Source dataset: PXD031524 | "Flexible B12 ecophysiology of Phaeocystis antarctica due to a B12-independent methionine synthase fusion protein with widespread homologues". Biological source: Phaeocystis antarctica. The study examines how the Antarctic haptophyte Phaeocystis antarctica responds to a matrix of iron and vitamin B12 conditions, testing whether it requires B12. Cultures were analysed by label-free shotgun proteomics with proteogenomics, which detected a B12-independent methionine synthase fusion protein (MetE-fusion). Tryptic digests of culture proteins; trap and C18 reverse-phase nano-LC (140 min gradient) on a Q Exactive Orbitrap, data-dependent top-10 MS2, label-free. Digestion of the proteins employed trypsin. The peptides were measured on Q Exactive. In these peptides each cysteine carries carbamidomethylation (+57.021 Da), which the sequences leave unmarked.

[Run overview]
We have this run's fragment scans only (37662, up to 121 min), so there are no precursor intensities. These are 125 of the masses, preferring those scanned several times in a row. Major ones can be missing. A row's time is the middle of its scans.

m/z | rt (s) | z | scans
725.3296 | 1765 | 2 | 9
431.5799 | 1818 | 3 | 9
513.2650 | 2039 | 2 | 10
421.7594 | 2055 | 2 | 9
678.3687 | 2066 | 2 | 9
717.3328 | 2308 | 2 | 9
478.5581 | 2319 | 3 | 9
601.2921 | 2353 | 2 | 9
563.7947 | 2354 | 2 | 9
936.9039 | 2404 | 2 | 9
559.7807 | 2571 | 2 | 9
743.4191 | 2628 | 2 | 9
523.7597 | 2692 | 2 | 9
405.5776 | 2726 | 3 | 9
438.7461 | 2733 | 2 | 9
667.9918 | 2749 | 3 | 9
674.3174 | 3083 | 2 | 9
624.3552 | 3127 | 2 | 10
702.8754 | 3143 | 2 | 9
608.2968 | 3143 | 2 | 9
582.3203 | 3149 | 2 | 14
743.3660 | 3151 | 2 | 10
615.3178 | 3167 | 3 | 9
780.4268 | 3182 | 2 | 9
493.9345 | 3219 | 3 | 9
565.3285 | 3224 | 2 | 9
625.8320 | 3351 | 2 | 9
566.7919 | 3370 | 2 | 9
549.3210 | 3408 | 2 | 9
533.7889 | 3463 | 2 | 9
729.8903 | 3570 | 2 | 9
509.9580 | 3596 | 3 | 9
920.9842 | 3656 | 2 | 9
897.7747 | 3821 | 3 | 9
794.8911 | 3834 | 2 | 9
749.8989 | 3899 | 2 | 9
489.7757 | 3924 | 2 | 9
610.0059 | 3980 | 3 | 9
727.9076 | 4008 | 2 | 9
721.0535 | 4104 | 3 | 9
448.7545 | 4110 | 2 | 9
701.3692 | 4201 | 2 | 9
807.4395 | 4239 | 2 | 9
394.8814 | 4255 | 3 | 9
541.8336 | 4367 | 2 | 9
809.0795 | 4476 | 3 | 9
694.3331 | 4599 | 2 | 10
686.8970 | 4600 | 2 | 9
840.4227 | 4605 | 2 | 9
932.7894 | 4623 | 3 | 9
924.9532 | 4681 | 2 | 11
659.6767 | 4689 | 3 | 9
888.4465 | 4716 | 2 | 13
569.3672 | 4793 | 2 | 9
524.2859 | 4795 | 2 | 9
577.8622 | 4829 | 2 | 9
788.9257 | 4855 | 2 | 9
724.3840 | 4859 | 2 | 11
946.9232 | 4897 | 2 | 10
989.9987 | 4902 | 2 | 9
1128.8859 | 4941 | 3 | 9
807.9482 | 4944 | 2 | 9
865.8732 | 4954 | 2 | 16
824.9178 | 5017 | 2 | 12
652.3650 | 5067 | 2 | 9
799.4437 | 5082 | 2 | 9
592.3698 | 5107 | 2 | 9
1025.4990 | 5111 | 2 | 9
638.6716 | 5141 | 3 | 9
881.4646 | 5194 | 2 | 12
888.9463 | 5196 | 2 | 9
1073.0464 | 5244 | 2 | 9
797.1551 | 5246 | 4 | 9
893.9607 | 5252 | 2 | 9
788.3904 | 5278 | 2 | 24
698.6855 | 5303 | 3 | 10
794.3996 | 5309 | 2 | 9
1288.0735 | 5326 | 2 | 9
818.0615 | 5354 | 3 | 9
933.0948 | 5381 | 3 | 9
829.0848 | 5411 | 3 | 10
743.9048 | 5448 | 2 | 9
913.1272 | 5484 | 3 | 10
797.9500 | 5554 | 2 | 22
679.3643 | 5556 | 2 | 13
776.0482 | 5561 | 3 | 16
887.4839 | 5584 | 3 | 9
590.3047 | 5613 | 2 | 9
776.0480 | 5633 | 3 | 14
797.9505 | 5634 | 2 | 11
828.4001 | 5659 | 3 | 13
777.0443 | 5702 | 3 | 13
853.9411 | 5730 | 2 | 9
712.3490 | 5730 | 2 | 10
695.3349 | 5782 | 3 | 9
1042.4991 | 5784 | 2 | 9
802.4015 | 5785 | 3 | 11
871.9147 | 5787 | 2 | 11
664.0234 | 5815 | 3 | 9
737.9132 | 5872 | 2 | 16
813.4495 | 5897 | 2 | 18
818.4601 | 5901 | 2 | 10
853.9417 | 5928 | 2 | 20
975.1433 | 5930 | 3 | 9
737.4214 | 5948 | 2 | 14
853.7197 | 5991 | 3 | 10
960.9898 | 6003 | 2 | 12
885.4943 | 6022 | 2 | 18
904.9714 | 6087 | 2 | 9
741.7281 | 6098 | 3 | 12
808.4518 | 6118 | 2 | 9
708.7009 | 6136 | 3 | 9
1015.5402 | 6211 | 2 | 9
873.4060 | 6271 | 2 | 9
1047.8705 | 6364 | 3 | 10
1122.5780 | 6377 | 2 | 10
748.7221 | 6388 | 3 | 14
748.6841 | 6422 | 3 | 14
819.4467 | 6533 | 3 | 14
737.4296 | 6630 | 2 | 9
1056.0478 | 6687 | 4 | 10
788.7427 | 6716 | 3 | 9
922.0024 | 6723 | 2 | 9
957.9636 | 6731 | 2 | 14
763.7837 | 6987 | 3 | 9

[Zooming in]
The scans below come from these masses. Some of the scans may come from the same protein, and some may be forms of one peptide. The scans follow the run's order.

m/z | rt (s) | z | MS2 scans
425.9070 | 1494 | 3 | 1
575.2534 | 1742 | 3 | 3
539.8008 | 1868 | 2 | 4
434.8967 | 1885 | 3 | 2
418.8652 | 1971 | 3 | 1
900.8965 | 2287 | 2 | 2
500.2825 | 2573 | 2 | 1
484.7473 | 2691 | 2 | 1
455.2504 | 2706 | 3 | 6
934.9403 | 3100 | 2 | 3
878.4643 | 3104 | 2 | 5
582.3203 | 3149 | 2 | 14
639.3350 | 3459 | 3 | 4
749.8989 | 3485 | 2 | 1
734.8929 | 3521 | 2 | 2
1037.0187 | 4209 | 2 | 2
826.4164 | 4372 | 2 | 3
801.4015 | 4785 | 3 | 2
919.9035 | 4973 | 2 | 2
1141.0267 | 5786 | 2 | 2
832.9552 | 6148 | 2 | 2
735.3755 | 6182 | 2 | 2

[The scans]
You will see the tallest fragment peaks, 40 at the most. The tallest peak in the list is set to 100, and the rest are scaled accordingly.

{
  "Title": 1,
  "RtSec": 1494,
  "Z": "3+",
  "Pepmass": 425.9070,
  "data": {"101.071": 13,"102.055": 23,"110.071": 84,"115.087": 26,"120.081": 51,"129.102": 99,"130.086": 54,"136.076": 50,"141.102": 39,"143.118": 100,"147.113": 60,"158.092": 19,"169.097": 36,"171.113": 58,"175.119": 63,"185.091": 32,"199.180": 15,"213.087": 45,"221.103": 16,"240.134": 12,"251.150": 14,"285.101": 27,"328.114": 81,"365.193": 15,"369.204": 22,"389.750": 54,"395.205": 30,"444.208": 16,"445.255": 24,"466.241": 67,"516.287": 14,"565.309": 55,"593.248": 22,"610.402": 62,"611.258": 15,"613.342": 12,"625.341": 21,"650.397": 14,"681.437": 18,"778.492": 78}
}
Possible peptides:
- VAPDDPAPRPIK, probability 90%
Protein: Ataxin 2 SM domain-containing protein (PANT1444_LOCUS13204, A0A7S0HSR3)
Peaks accounted for: 143.118 (a2), 129.102 (y1-H2O), 328.114 (PDD internal), 778.492 (y7), 610.402 (y5), 147.113 (y1), 171.113 (b2), 130.086 (y1-NH3), 389.750 (y7^2), 369.204 (y10^3), 681.437 (y6)
Apparently also in the isolation window: M[Oxidation]HPQTVVAGYR, 3+, precursor 425.55. Ions: 175.119 (y1), 285.101 (b2), 395.205 (y3), 466.241 (y4), 565.309 (y5), 611.258 (b5)

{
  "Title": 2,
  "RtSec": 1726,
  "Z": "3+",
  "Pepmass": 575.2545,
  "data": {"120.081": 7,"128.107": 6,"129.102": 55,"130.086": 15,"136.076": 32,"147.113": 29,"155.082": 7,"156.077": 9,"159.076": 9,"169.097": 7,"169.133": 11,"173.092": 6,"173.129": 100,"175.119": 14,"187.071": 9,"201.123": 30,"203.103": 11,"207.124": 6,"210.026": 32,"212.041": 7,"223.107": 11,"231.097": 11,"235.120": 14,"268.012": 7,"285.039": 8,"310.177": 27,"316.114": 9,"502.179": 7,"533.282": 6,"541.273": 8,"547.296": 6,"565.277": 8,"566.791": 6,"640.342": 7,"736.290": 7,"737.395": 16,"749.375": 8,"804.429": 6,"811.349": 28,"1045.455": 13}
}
Possible peptides:
- TVEGEYPHPSDSDYK, probability 90%
Protein: Uncharacterized protein (PANT1444_LOCUS12939, A0A7S0EUG5)
Peaks accounted for: 173.129 (a2), 129.102 (y1-H2O), 136.076 (Y immonium), 201.123 (b2), 147.113 (y1), 811.349 (y7), 310.177 (y2), 130.086 (y1-NH3), 235.120 (PH internal), 1045.455 (y9), 316.114 (EGE internal), 159.076 (EG-CO internal), 187.071 (EG internal), 502.179 (PSDSD internal), 207.124 (PH-CO internal)

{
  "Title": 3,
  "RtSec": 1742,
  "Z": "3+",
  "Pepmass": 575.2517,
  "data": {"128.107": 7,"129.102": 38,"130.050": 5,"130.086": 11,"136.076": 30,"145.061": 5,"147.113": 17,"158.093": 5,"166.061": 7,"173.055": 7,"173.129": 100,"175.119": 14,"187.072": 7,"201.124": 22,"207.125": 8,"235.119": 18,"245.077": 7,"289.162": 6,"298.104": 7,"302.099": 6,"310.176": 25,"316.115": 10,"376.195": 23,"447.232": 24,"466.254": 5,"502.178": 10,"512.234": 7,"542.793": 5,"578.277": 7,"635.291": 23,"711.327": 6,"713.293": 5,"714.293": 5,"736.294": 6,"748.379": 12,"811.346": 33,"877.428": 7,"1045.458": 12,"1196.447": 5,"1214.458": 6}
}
Same precursor as scan 2 and at about the same time. Recurring here: scan 2's b2, y1, y2, y7 and y9.
Possible peptides:
- TVEGEYPHPSDSDYK, probability 99%
Protein: Uncharacterized protein (PANT1444_LOCUS12939, A0A7S0EUG5)
Peaks accounted for: 173.129 (a2), 129.102 (y1-H2O), 811.346 (y7), 136.076 (Y immonium), 310.176 (y2), 201.124 (b2), 235.119 (PH internal), 147.113 (y1), 1045.458 (y9), 130.086 (y1-NH3), 502.178 (PSDSD internal), 316.115 (EGE internal), 207.125 (PH-CO internal), 512.234 (y4), 298.104 (EGE-H2O internal), 187.072 (EG internal), 714.293 (y6)

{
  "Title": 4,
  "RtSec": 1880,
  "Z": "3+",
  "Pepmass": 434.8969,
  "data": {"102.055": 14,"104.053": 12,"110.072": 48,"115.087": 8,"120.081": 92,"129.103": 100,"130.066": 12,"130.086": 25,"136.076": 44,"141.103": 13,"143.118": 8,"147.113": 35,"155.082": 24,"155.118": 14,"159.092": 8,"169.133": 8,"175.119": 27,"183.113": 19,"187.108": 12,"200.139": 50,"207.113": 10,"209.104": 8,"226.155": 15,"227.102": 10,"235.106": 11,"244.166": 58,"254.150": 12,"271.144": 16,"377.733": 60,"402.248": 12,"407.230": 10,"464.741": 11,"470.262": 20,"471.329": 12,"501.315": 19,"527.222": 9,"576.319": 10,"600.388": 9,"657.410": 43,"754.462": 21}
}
Possible peptides:
- NLFDGSAKPEPK, probability 99%
Protein: Protein kinase domain-containing protein (PANT1444_LOCUS2149, A0A7S0E1D5)
Peaks accounted for: 129.103 (y1-H2O), 120.081 (F immonium), 244.166 (y2), 200.139 (a2), 147.113 (y1), 130.086 (y1-NH3), 470.262 (y4), 226.155 (y2-H2O), 102.055 (E immonium), 187.108 (y3^2), 464.741 (y9^2), 407.230 (y8^2)

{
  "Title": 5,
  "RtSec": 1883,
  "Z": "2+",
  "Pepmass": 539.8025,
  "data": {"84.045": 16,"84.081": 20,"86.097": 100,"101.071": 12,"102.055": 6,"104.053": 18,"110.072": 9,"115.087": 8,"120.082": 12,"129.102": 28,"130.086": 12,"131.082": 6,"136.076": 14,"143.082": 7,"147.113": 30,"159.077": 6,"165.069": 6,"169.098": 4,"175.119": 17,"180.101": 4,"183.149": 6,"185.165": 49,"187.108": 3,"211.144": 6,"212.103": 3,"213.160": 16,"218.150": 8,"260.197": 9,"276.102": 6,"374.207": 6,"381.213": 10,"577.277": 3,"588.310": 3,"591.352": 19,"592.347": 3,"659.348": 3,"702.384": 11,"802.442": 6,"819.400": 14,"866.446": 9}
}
Possible peptides:
- VIM[Oxidation]QPLYAK, probability 99%
Protein: Acetohydroxy-acid reductoisomerase (PANT1444_LOCUS11805, A0A7S0ERF5)
Peaks accounted for: 86.097 (L/I immonium), 185.165 (a2), 147.113 (y1), 129.102 (y1-H2O), 84.081 (K-NH3 immonium), 591.352 (y5), 104.053 (M immonium), 84.045 (Q-NH3 immonium), 213.160 (b2), 136.076 (Y immonium), 101.071 (Q immonium), 130.086 (y1-NH3), 702.384 (y6-NH3), 381.213 (y3), 866.446 (y7), 218.150 (y2), 276.102 (M[Oxidation]Q internal), 374.207 (PLY internal), 802.442 (y7-CH4SO), 211.144 (PL internal), 183.149 (PL-CO internal)

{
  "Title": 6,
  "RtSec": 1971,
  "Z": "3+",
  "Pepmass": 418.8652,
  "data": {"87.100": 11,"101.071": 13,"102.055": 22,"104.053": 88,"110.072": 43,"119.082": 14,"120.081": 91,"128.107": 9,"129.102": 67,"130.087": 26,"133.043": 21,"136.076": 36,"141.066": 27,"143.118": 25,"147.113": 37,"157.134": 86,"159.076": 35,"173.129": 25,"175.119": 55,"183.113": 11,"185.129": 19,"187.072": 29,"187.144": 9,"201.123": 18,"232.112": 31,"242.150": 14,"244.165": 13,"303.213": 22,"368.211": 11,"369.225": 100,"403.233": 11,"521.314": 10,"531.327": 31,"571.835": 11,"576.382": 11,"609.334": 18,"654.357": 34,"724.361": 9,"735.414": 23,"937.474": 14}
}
Possible peptides: unidentified

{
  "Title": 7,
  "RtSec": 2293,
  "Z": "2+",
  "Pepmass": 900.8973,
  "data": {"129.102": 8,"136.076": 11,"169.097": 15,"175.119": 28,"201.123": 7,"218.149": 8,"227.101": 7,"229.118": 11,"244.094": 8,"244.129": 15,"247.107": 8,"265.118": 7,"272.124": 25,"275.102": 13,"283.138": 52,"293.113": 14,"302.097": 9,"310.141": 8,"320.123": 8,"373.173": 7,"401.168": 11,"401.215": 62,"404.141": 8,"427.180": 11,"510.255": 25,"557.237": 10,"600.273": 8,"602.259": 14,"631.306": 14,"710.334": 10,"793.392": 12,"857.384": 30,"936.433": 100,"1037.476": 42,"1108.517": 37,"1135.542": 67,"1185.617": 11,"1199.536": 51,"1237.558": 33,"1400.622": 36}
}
Possible peptides:
- GDVEYEATPEAEYEAK, probability 99%
Protein: YchJ-like middle NTF2-like domain-containing protein (PANT1444_LOCUS5092, A0A7S0HEU9)
Peaks accounted for: 936.433 (y8), 1037.476 (y9), 1108.517 (y10), 1400.622 (y12), 1237.558 (y11), 272.124 (b3), 510.255 (y4), 244.129 (a3), 293.113 (EY internal), 275.102 (EY-H2O internal), 229.118 (VE internal), 427.180 (PEAE internal), 136.076 (Y immonium), 401.168 (b4), 710.334 (y6), 129.102 (y1-H2O), 218.149 (y2), 265.118 (EY-CO internal), 227.101 (PE internal), 373.173 (a4), 201.123 (y2-NH3)

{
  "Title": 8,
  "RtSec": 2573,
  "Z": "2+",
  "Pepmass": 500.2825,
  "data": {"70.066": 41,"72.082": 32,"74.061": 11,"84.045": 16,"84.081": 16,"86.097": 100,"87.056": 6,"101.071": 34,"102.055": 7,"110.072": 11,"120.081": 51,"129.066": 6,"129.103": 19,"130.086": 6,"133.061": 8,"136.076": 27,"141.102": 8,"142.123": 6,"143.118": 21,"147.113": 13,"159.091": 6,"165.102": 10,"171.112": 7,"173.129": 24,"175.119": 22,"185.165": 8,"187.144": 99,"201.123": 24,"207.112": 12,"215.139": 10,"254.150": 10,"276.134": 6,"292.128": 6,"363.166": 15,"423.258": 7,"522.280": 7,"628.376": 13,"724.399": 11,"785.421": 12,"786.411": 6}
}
Possible peptides:
- TIAYQYLK, probability 85%
Protein: Actin-related protein 2/3 complex subunit 4 (PANT1444_LOCUS5463, A0A7S0E910)
Peaks accounted for: 86.097 (L/I immonium), 187.144 (a2), 101.071 (Q immonium), 136.076 (Y immonium), 129.103 (y1-H2O), 84.081 (K-NH3 immonium), 84.045 (Q-NH3 immonium), 363.166 (AYQ internal), 147.113 (y1), 785.421 (y6), 74.061 (a1), 215.139 (b2), 423.258 (y3), 130.086 (y1-NH3)

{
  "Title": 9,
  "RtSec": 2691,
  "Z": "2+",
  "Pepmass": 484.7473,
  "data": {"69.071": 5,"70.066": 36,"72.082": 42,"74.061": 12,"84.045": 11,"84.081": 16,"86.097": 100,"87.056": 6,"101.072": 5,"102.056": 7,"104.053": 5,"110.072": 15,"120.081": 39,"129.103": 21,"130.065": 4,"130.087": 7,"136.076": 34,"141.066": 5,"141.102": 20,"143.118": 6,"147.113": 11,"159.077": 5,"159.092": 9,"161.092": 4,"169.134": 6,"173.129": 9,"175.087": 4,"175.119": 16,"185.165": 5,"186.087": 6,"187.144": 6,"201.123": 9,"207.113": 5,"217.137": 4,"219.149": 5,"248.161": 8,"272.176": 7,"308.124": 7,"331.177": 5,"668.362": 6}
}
Possible peptides: unknown

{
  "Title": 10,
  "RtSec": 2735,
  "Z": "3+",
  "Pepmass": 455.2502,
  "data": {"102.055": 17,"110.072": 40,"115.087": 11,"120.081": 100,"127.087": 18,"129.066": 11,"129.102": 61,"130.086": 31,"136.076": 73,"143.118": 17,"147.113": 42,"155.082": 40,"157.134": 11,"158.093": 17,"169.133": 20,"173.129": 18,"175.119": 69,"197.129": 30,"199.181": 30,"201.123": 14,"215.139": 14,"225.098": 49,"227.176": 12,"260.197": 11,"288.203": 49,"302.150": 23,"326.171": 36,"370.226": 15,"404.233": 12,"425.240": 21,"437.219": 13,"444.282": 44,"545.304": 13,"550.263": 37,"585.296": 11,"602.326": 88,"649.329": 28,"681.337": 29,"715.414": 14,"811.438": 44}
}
Possible peptides:
- SHPVEVIGQELR, probability 99%
Protein: Acetohydroxy-acid reductoisomerase (PANT1444_LOCUS11805, A0A7S0ERF5)
Peaks accounted for: 602.326 (y5), 175.119 (y1), 288.203 (y2), 225.098 (b2), 110.072 (H immonium), 550.263 (b5), 326.171 (PVE internal), 649.329 (b6), 425.240 (PVEV internal), 102.055 (E immonium), 158.093 (y1-NH3), 715.414 (y6), 545.304 (y4), 585.296 (y5-NH3)

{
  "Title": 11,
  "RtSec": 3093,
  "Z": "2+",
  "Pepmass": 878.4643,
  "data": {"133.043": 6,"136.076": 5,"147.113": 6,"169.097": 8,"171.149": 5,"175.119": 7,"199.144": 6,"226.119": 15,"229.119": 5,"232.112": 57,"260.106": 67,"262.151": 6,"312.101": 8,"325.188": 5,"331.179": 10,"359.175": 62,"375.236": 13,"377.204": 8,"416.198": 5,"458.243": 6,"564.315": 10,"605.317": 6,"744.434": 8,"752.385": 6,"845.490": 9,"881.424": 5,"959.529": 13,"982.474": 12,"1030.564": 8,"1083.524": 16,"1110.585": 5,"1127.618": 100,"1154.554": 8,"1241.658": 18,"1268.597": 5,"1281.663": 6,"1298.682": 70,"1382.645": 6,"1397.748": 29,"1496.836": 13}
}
Possible peptides:
- CVVVGNPANTNAAILSR, probability 99%
Protein: Malate dehydrogenase (PANT1444_LOCUS6651, A0A7S0EDJ7)
Peaks accounted for: 1127.618 (y11), 1298.682 (y13), 260.106 (b2), 359.175 (b3), 232.112 (a2), 1397.748 (y14), 1241.658 (y12), 959.529 (y9), 375.236 (y3), 331.179 (a3), 564.315 (y11^2), 845.490 (y8), 169.097 (PA internal), 1030.564 (y10), 744.434 (y7), 175.119 (y1), 262.151 (y2), 458.243 (b4), 133.043 (a1), 1281.663 (y13-NH3), 199.144 (VV internal), 1268.597 (b13), 1110.585 (y11-NH3), 171.149 (VV-CO internal)
Apparently also in the isolation window: GSVENNATTEFDLTEK, 2+, precursor 877.91. Ions: 147.113 (y1), 377.204 (y3), 605.317 (y5), 752.385 (y6), 881.424 (y7), 982.474 (y8), 1083.524 (y9), 1154.554 (y10), 1382.645 (y12)

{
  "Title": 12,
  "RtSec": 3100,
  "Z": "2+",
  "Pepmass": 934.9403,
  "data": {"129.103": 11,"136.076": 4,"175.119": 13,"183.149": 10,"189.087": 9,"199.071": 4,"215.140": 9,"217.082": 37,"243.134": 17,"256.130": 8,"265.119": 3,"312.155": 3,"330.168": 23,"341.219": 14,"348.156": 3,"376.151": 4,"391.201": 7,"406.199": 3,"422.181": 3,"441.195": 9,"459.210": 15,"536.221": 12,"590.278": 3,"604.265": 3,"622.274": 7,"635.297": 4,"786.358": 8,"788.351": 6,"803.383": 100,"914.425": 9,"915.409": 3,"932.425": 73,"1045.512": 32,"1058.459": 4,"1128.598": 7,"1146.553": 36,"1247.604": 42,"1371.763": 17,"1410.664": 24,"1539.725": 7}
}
Possible peptides:
- SEIEYTTIEPAVNSCR, probability 99%
Protein: Actin-related protein 2/3 complex subunit 4 (PANT1444_LOCUS5463, A0A7S0E910)
Peaks accounted for: 803.383 (y7), 932.425 (y8), 1247.604 (y11), 217.082 (b2), 1146.553 (y10), 1045.512 (y9), 1410.664 (y12), 330.168 (b3), 243.134 (EI internal), 459.210 (b4), 175.119 (y1), 536.221 (y4), 914.425 (y8-H2O), 441.195 (b4-H2O), 215.140 (TI internal), 189.087 (a2), 786.358 (y7-NH3), 1539.725 (y13), 622.274 (b5), 136.076 (Y immonium), 635.297 (y5), 199.071 (b2-H2O), 265.119 (YT internal), 915.409 (y8-NH3), 312.155 (b3-H2O), 406.199 (IEY internal), 604.265 (b5-H2O), 422.181 (y3)

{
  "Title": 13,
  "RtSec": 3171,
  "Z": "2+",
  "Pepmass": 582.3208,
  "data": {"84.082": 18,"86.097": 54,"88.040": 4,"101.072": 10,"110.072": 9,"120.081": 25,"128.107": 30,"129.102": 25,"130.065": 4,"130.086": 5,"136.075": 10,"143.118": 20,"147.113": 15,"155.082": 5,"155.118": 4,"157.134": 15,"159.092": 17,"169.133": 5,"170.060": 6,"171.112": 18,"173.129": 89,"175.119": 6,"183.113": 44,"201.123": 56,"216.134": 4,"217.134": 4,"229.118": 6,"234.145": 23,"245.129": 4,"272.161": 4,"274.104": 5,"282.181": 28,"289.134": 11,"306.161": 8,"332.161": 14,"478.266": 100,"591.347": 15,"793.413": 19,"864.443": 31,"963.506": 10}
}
Possible peptides:
- VTVASDIPFSK, probability 99%
Protein: Large ribosomal subunit protein eL22 (PANT1444_LOCUS1430, A0A7S0E0Z6)
Peaks accounted for: 478.266 (y4), 173.129 (a2), 201.123 (b2), 86.097 (L/I immonium), 183.113 (b2-H2O), 864.443 (y8), 282.181 (b3-H2O), 129.102 (y1-H2O), 120.081 (F immonium), 234.145 (y2), 143.118 (VA-CO internal), 793.413 (y7), 84.082 (K-NH3 immonium), 171.112 (VA internal), 147.113 (y1), 591.347 (y5), 332.161 (PFS internal), 963.506 (y9), 229.118 (DI internal), 130.086 (y1-NH3), 274.104 (ASD internal), 217.134 (PF-CO internal), 88.040 (D immonium), 216.134 (y2-H2O), 245.129 (PF internal), 272.161 (TVA internal)

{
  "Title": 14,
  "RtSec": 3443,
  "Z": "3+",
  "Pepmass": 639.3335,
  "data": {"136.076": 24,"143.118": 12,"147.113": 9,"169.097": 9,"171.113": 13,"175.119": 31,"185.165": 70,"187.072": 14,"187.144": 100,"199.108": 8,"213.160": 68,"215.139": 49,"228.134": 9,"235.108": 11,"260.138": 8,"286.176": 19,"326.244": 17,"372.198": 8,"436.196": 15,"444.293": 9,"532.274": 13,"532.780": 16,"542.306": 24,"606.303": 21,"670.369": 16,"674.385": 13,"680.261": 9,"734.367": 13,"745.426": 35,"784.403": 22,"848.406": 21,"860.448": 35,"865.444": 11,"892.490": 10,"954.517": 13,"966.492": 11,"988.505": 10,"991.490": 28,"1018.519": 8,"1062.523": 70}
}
Possible peptides:
- IVIVGCGAQGLNQGLNM[Oxidation]R, probability 90%
Protein: Acetohydroxy-acid reductoisomerase (PANT1444_LOCUS11805, A0A7S0ERF5)
Peaks accounted for: 185.165 (a2), 213.160 (b2), 175.119 (y1), 542.306 (y5-CH4SO), 784.403 (y7-CH4SO), 606.303 (y5), 848.406 (y7), 326.244 (b3), 436.196 (y3), 954.517 (y9-CH4SO), 734.367 (y6), 1018.519 (y9), 372.198 (y3-CH4SO)

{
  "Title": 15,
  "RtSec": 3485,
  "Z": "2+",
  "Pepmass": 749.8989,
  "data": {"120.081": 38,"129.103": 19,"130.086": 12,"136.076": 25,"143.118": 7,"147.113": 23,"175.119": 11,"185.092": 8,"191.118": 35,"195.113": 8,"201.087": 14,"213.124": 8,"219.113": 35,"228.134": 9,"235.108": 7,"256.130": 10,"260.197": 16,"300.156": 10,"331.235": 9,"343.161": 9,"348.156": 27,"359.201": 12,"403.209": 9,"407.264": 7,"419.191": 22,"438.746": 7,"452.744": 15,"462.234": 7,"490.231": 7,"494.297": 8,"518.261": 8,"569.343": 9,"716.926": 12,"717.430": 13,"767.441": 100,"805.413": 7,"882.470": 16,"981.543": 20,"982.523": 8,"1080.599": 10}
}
Possible peptides: no peptide assigned

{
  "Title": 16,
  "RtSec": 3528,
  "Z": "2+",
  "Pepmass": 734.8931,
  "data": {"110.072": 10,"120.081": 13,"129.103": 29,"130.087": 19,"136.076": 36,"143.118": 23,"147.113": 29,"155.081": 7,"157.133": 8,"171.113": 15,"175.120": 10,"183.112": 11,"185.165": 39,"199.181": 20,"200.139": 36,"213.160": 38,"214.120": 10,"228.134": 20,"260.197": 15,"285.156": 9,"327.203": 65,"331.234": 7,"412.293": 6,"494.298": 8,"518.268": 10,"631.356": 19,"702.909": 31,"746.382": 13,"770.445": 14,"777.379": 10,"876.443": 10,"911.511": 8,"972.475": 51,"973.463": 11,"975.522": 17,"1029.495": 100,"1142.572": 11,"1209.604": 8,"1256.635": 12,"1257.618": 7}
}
Possible peptides:
- LVNIGPEDLTAGNR, probability 99%
Protein: Calponin-homology (CH) domain-containing protein (PANT1444_LOCUS19098, A0A7S0NE91)
Peaks accounted for: 1029.495 (y10), 327.203 (b3), 972.475 (y9), 185.165 (a2), 213.160 (b2), 200.139 (NI-CO internal), 143.118 (IG-CO internal), 228.134 (NI internal), 631.356 (y6), 171.113 (IG internal), 746.382 (y7), 1256.635 (y12), 1142.572 (y11), 175.120 (y1), 518.268 (y5), 214.120 (VN internal), 285.156 (NIG internal), 155.081 (GP internal)

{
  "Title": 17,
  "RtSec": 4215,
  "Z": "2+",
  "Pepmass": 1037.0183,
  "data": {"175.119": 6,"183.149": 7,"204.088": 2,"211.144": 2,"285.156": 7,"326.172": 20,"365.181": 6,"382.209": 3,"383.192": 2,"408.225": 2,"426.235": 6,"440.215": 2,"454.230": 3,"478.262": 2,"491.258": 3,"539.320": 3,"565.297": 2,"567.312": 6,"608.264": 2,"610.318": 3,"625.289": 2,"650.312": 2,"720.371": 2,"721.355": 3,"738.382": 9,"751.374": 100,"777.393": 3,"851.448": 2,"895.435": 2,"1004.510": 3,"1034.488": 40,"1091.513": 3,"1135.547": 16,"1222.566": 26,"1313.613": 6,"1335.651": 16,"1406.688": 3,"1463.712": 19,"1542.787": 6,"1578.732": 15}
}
Possible peptides:
- IGNPLDGALSTPADPYTNTR, probability 99%
Protein: EF-hand domain-containing protein 1 (PANT1444_LOCUS19932, A0A6T7TY95)
Peaks accounted for: 751.374 (y6), 1034.488 (y9), 1222.566 (y11), 326.172 (PLD internal), 1463.712 (y14), 1135.547 (y10), 1335.651 (y12), 1578.732 (y15), 738.382 (b8), 285.156 (b3), 183.149 (PL-CO internal), 567.312 (PLDGAL internal), 365.181 (b4-NH3), 175.119 (y1), 454.230 (PLDGA internal), 382.209 (b4), 491.258 (y4), 610.318 (b6), 721.355 (b8-NH3), 1406.688 (y13), 478.262 (b5-NH3), 720.371 (b8-H2O), 211.144 (PL internal), 440.215 (NPLD internal), 650.312 (b7-NH3), 383.192 (PLDG internal)

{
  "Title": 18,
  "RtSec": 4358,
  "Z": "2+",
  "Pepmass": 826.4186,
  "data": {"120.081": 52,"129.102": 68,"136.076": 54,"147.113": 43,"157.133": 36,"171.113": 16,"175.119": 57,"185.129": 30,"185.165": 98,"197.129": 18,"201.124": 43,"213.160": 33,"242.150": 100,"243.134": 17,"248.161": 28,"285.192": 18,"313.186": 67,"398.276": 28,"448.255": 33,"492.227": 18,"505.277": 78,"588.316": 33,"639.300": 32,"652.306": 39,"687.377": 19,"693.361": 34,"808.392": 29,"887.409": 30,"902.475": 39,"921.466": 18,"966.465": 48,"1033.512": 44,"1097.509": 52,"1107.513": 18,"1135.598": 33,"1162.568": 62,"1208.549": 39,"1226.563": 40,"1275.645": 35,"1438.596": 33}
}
Possible peptides:
- AGLALEMSQVM[Oxidation]GPGFK, probability 99%
Protein: FAD-binding FR-type domain-containing protein (PANT1444_LOCUS22166, A0A7S0I6K3)
Peaks accounted for: 242.150 (b3), 505.277 (y5), 129.102 (y1-H2O), 313.186 (b4), 1097.509 (y10), 120.081 (F immonium), 966.465 (y9), 1033.512 (y10-CH4SO), 147.113 (y1), 1226.563 (y11), 1208.549 (y11-H2O), 902.475 (y9-CH4SO), 652.306 (y6), 1275.645 (y12-CH4SO), 588.316 (y6-CH4SO), 448.255 (y4), 687.377 (y7-CH4SO), 285.192 (a4)

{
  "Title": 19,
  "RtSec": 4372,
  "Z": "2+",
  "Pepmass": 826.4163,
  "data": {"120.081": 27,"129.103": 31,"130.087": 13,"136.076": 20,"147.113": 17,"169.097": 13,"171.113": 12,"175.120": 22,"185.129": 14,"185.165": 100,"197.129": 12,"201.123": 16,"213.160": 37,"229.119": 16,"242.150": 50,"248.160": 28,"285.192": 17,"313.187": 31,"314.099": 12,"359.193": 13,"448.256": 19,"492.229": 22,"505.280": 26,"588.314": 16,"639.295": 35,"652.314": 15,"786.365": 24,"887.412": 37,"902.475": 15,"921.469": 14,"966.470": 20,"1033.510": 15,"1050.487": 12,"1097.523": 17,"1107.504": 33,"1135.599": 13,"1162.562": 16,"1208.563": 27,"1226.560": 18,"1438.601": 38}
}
The same precursor as scan 18 and at about the same time. The peaks in common include scan 18's b4, y1, y4, y5, y6, y9, y10 and y11.
Possible peptides:
- AGLALEMSQVM[Oxidation]GPGFK, probability 99%
Protein: FAD-binding FR-type domain-containing protein (PANT1444_LOCUS22166, A0A7S0I6K3)
Peaks accounted for: 242.150 (b3), 313.187 (b4), 129.103 (y1-H2O), 120.081 (F immonium), 505.280 (y5), 966.470 (y9), 448.256 (y4), 1226.560 (y11), 147.113 (y1), 1097.523 (y10), 285.192 (a4), 1162.562 (y11-CH4SO), 588.314 (y6-CH4SO), 652.314 (y6), 1033.510 (y10-CH4SO), 902.475 (y9-CH4SO), 130.087 (y1-NH3)

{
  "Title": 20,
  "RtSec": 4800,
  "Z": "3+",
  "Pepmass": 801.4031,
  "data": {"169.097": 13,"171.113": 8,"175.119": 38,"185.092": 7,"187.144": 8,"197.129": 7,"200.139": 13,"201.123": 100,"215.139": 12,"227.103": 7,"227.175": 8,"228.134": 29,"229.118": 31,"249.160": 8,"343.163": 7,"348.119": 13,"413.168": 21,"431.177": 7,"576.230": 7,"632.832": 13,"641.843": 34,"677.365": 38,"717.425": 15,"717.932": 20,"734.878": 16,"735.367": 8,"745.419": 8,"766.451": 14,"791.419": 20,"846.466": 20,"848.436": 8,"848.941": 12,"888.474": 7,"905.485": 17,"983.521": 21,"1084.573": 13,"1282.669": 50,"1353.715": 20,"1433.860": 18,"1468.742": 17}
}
Possible peptides:
- DIDSYLNIDAPTTHTTQLIDR, probability 99%
Protein: EF-hand domain-containing protein 1 (PANT1444_LOCUS19932, A0A6T7TY95)
Peaks accounted for: 201.123 (a2), 1282.669 (y11), 175.119 (y1), 677.365 (y12^2), 641.843 (y11^2), 229.118 (b2), 228.134 (LN internal), 983.521 (y8), 413.168 (b4-H2O), 846.466 (y7), 1353.715 (y12), 791.419 (y14^2), 1468.742 (y13), 734.878 (y13^2), 632.832 (y11-H2O^2), 169.097 (AP internal), 200.139 (LN-CO internal), 1084.573 (y9), 848.941 (y15^2 13C), 848.436 (y15^2), 227.175 (LI internal), 745.419 (y6), 576.230 (b5-H2O), 431.177 (b4), 343.163 (NID internal)

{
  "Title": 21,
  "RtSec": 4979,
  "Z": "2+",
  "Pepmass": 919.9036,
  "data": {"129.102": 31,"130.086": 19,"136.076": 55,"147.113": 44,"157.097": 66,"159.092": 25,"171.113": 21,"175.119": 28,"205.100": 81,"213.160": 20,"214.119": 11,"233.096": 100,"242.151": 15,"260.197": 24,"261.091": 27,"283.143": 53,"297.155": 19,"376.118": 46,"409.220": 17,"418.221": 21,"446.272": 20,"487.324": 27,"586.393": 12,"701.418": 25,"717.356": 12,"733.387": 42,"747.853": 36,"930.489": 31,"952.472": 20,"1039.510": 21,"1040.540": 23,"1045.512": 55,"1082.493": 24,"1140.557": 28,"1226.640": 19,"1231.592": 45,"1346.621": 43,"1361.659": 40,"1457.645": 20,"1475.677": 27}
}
Possible peptides:
- TMMEDWDNDDVNLLK, probability 99%
Protein: Acetohydroxy-acid reductoisomerase (PANT1444_LOCUS11805, A0A7S0ERF5)
Peaks accounted for: 233.096 (b2), 205.100 (a2), 1045.512 (y9), 376.118 (MED internal), 1231.592 (y10), 147.113 (y1), 1346.621 (y11), 129.102 (y1-H2O), 930.489 (y8), 261.091 (ME internal), 487.324 (y4), 1475.677 (y12), 159.092 (W immonium), 701.418 (y6), 260.197 (y2), 1457.645 (y12-H2O), 130.086 (y1-NH3), 586.393 (y5), 214.119 (VN internal)

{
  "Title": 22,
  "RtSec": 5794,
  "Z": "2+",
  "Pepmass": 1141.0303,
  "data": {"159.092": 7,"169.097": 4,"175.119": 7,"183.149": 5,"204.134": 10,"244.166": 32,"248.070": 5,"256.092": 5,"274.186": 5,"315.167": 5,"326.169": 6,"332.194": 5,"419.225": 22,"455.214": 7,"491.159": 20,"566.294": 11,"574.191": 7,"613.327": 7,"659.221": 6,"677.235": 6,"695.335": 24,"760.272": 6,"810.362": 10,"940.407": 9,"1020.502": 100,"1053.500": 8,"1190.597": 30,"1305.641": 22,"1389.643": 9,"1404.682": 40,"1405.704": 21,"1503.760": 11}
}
Possible peptides:
- CSGGEWTVVDGLPIDEFSQGK, probability 99%
Protein: Malate dehydrogenase (PANT1444_LOCUS6651, A0A7S0EDJ7)
Peaks accounted for: 1020.502 (y9), 1190.597 (y11), 695.335 (y6), 419.225 (y4), 1305.641 (y12), 491.159 (b5), 566.294 (y5), 1503.760 (y14), 810.362 (y7), 204.134 (y2), 159.092 (W immonium), 455.214 (PIDE internal), 326.169 (PID internal), 760.272 (b7-H2O), 659.221 (b6-H2O), 677.235 (b6), 332.194 (y3), 315.167 (y3-NH3), 248.070 (b2)

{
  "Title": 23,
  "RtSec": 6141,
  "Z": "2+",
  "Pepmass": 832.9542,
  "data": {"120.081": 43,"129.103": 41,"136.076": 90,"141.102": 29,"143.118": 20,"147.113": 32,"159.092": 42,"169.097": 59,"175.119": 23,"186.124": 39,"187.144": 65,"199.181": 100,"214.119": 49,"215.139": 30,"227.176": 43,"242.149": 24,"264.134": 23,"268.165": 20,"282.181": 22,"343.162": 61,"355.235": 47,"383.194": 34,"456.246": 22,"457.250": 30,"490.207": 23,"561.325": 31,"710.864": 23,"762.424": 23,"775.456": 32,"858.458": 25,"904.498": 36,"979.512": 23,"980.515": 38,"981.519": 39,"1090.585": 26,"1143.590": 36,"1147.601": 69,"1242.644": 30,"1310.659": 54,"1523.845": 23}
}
Possible peptides:
- LIQYGWETITEALK, probability 99%
Protein: Acetohydroxy-acid reductoisomerase (PANT1444_LOCUS11805, A0A7S0ERF5)
Peaks accounted for: 199.181 (a2), 136.076 (Y immonium), 1147.601 (y10), 187.144 (TI-CO internal), 1310.659 (y11), 355.235 (b3), 227.176 (b2), 159.092 (W immonium), 129.103 (y1-H2O), 904.498 (y8), 775.456 (y7), 147.113 (y1), 561.325 (y5), 215.139 (TI internal), 1090.585 (y9), 242.149 (IQ internal), 710.864 (y12-H2O^2)

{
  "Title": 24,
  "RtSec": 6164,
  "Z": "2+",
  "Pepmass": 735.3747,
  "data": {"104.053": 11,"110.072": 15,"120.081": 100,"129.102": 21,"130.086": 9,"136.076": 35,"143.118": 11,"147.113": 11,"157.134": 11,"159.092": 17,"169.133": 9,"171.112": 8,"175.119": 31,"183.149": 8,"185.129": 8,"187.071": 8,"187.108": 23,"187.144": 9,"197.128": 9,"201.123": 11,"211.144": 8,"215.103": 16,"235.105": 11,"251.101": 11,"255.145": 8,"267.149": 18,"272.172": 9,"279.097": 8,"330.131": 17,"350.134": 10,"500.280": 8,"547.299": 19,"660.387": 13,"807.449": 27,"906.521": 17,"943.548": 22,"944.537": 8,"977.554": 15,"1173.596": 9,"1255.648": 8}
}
Possible peptides:
- DVDYAVFLGAFPR, probability 99%
Protein: Malate dehydrogenase (PANT1444_LOCUS6651, A0A7S0EDJ7)
Peaks accounted for: 120.081 (F immonium), 136.076 (Y immonium), 175.119 (y1), 807.449 (y7), 187.108 (a2), 547.299 (y5), 906.521 (y8), 330.131 (b3), 215.103 (b2), 977.554 (y9), 660.387 (y6), 143.118 (AV-CO internal), 251.101 (DY-CO internal), 350.134 (DYA internal), 272.172 (y2), 255.145 (y2-NH3), 279.097 (DY internal), 171.112 (AV internal), 1255.648 (y11)

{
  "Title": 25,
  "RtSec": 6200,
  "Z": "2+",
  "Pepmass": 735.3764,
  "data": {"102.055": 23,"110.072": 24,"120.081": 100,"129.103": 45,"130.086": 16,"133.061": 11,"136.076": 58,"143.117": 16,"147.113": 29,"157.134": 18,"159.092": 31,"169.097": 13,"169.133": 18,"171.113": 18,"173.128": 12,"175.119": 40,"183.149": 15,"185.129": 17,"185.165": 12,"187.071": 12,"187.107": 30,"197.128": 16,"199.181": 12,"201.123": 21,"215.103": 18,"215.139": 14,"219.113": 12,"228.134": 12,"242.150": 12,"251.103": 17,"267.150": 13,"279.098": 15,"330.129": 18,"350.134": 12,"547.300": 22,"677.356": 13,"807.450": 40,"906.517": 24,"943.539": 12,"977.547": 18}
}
The same precursor as scan 24. Shared peaks include that scan's b2, b3, y1, y5, y7, y8 and y9.
Possible peptides:
- DVDYAVFLGAFPR, probability 99%
Protein: Malate dehydrogenase (PANT1444_LOCUS6651, A0A7S0EDJ7)
Peaks accounted for: 120.081 (F immonium), 136.076 (Y immonium), 807.450 (y7), 175.119 (y1), 187.107 (a2), 906.517 (y8), 547.300 (y5), 330.129 (b3), 171.113 (AV internal), 215.103 (b2), 977.547 (y9), 251.103 (DY-CO internal), 143.117 (AV-CO internal), 279.098 (DY internal), 350.134 (DYA internal), 242.150 (LGA internal), 219.113 (AF internal)

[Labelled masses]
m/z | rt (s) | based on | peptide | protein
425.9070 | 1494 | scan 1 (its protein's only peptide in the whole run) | VAPDDPAPRPIK | Ataxin 2 SM domain-containing protein (A0A7S0HSR3) (rests on one peptide)
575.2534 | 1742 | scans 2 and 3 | TVEGEYPHPSDSDYK | Uncharacterized protein (A0A7S0EUG5)
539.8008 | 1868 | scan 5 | VIM[Oxidation]QPLYAK | Acetohydroxy-acid reductoisomerase (A0A7S0ERF5)
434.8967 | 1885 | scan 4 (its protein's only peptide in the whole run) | NLFDGSAKPEPK | Protein kinase domain-containing protein (A0A7S0E1D5) (rests on one peptide)
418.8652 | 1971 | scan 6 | unlabelled | -
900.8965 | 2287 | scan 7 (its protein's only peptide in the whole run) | GDVEYEATPEAEYEAK | YchJ-like middle NTF2-like domain-containing protein (A0A7S0HEU9) (rests on one peptide)
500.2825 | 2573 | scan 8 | TIAYQYLK | Actin-related protein 2/3 complex subunit 4 (A0A7S0E910)
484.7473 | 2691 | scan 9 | unlabelled | -
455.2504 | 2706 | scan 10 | SHPVEVIGQELR | Acetohydroxy-acid reductoisomerase (A0A7S0ERF5)
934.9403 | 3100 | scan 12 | SEIEYTTIEPAVNSCR | Actin-related protein 2/3 complex subunit 4 (A0A7S0E910)
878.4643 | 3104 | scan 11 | CVVVGNPANTNAAILSR | Malate dehydrogenase (A0A7S0EDJ7)
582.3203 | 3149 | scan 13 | VTVASDIPFSK | Large ribosomal subunit protein eL22 (A0A7S0E0Z6)
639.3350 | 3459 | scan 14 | IVIVGCGAQGLNQGLNM[Oxidation]R | Acetohydroxy-acid reductoisomerase (A0A7S0ERF5)
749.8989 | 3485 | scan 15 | unlabelled | -
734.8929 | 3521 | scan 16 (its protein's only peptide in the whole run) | LVNIGPEDLTAGNR | Calponin-homology (CH) domain-containing protein (A0A7S0NE91) (rests on one peptide)
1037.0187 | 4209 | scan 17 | IGNPLDGALSTPADPYTNTR | EF-hand domain-containing protein 1 (A0A6T7TY95)
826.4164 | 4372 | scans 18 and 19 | AGLALEMSQVM[Oxidation]GPGFK | FAD-binding FR-type domain-containing protein (A0A7S0I6K3)
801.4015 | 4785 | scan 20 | DIDSYLNIDAPTTHTTQLIDR | EF-hand domain-containing protein 1 (A0A6T7TY95)
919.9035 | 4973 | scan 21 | TMMEDWDNDDVNLLK | Acetohydroxy-acid reductoisomerase (A0A7S0ERF5)
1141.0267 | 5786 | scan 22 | CSGGEWTVVDGLPIDEFSQGK | Malate dehydrogenase (A0A7S0EDJ7)
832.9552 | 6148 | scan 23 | LIQYGWETITEALK | Acetohydroxy-acid reductoisomerase (A0A7S0ERF5)
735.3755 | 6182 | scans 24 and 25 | DVDYAVFLGAFPR | Malate dehydrogenase (A0A7S0EDJ7)

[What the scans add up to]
- Scans 5, 10, 14, 21 and 23: 5 peptides of Acetohydroxy-acid reductoisomerase (PANT1444_LOCUS11805, A0A7S0ERF5). These scans cover residues 42-59, 255-268, 296-304, 317-331 and 471-482 of its 496 residues.
- Scans 8 and 12: 2 peptides of Actin-related protein 2/3 complex subunit 4 (PANT1444_LOCUS5463, A0A7S0E910). These scans cover residues 64-79 and 167-174 of its 177 residues.
- Scans 11, 22, 24 and 25: 3 peptides of Malate dehydrogenase (PANT1444_LOCUS6651, A0A7S0EDJ7). These scans cover residues 88-100, 134-150 and 295-315 of its 334 residues.
- Scans 17 and 20: 2 peptides of EF-hand domain-containing protein 1 (PANT1444_LOCUS19932, A0A6T7TY95). These scans cover residues 193-212 and 323-343 of its 635 residues.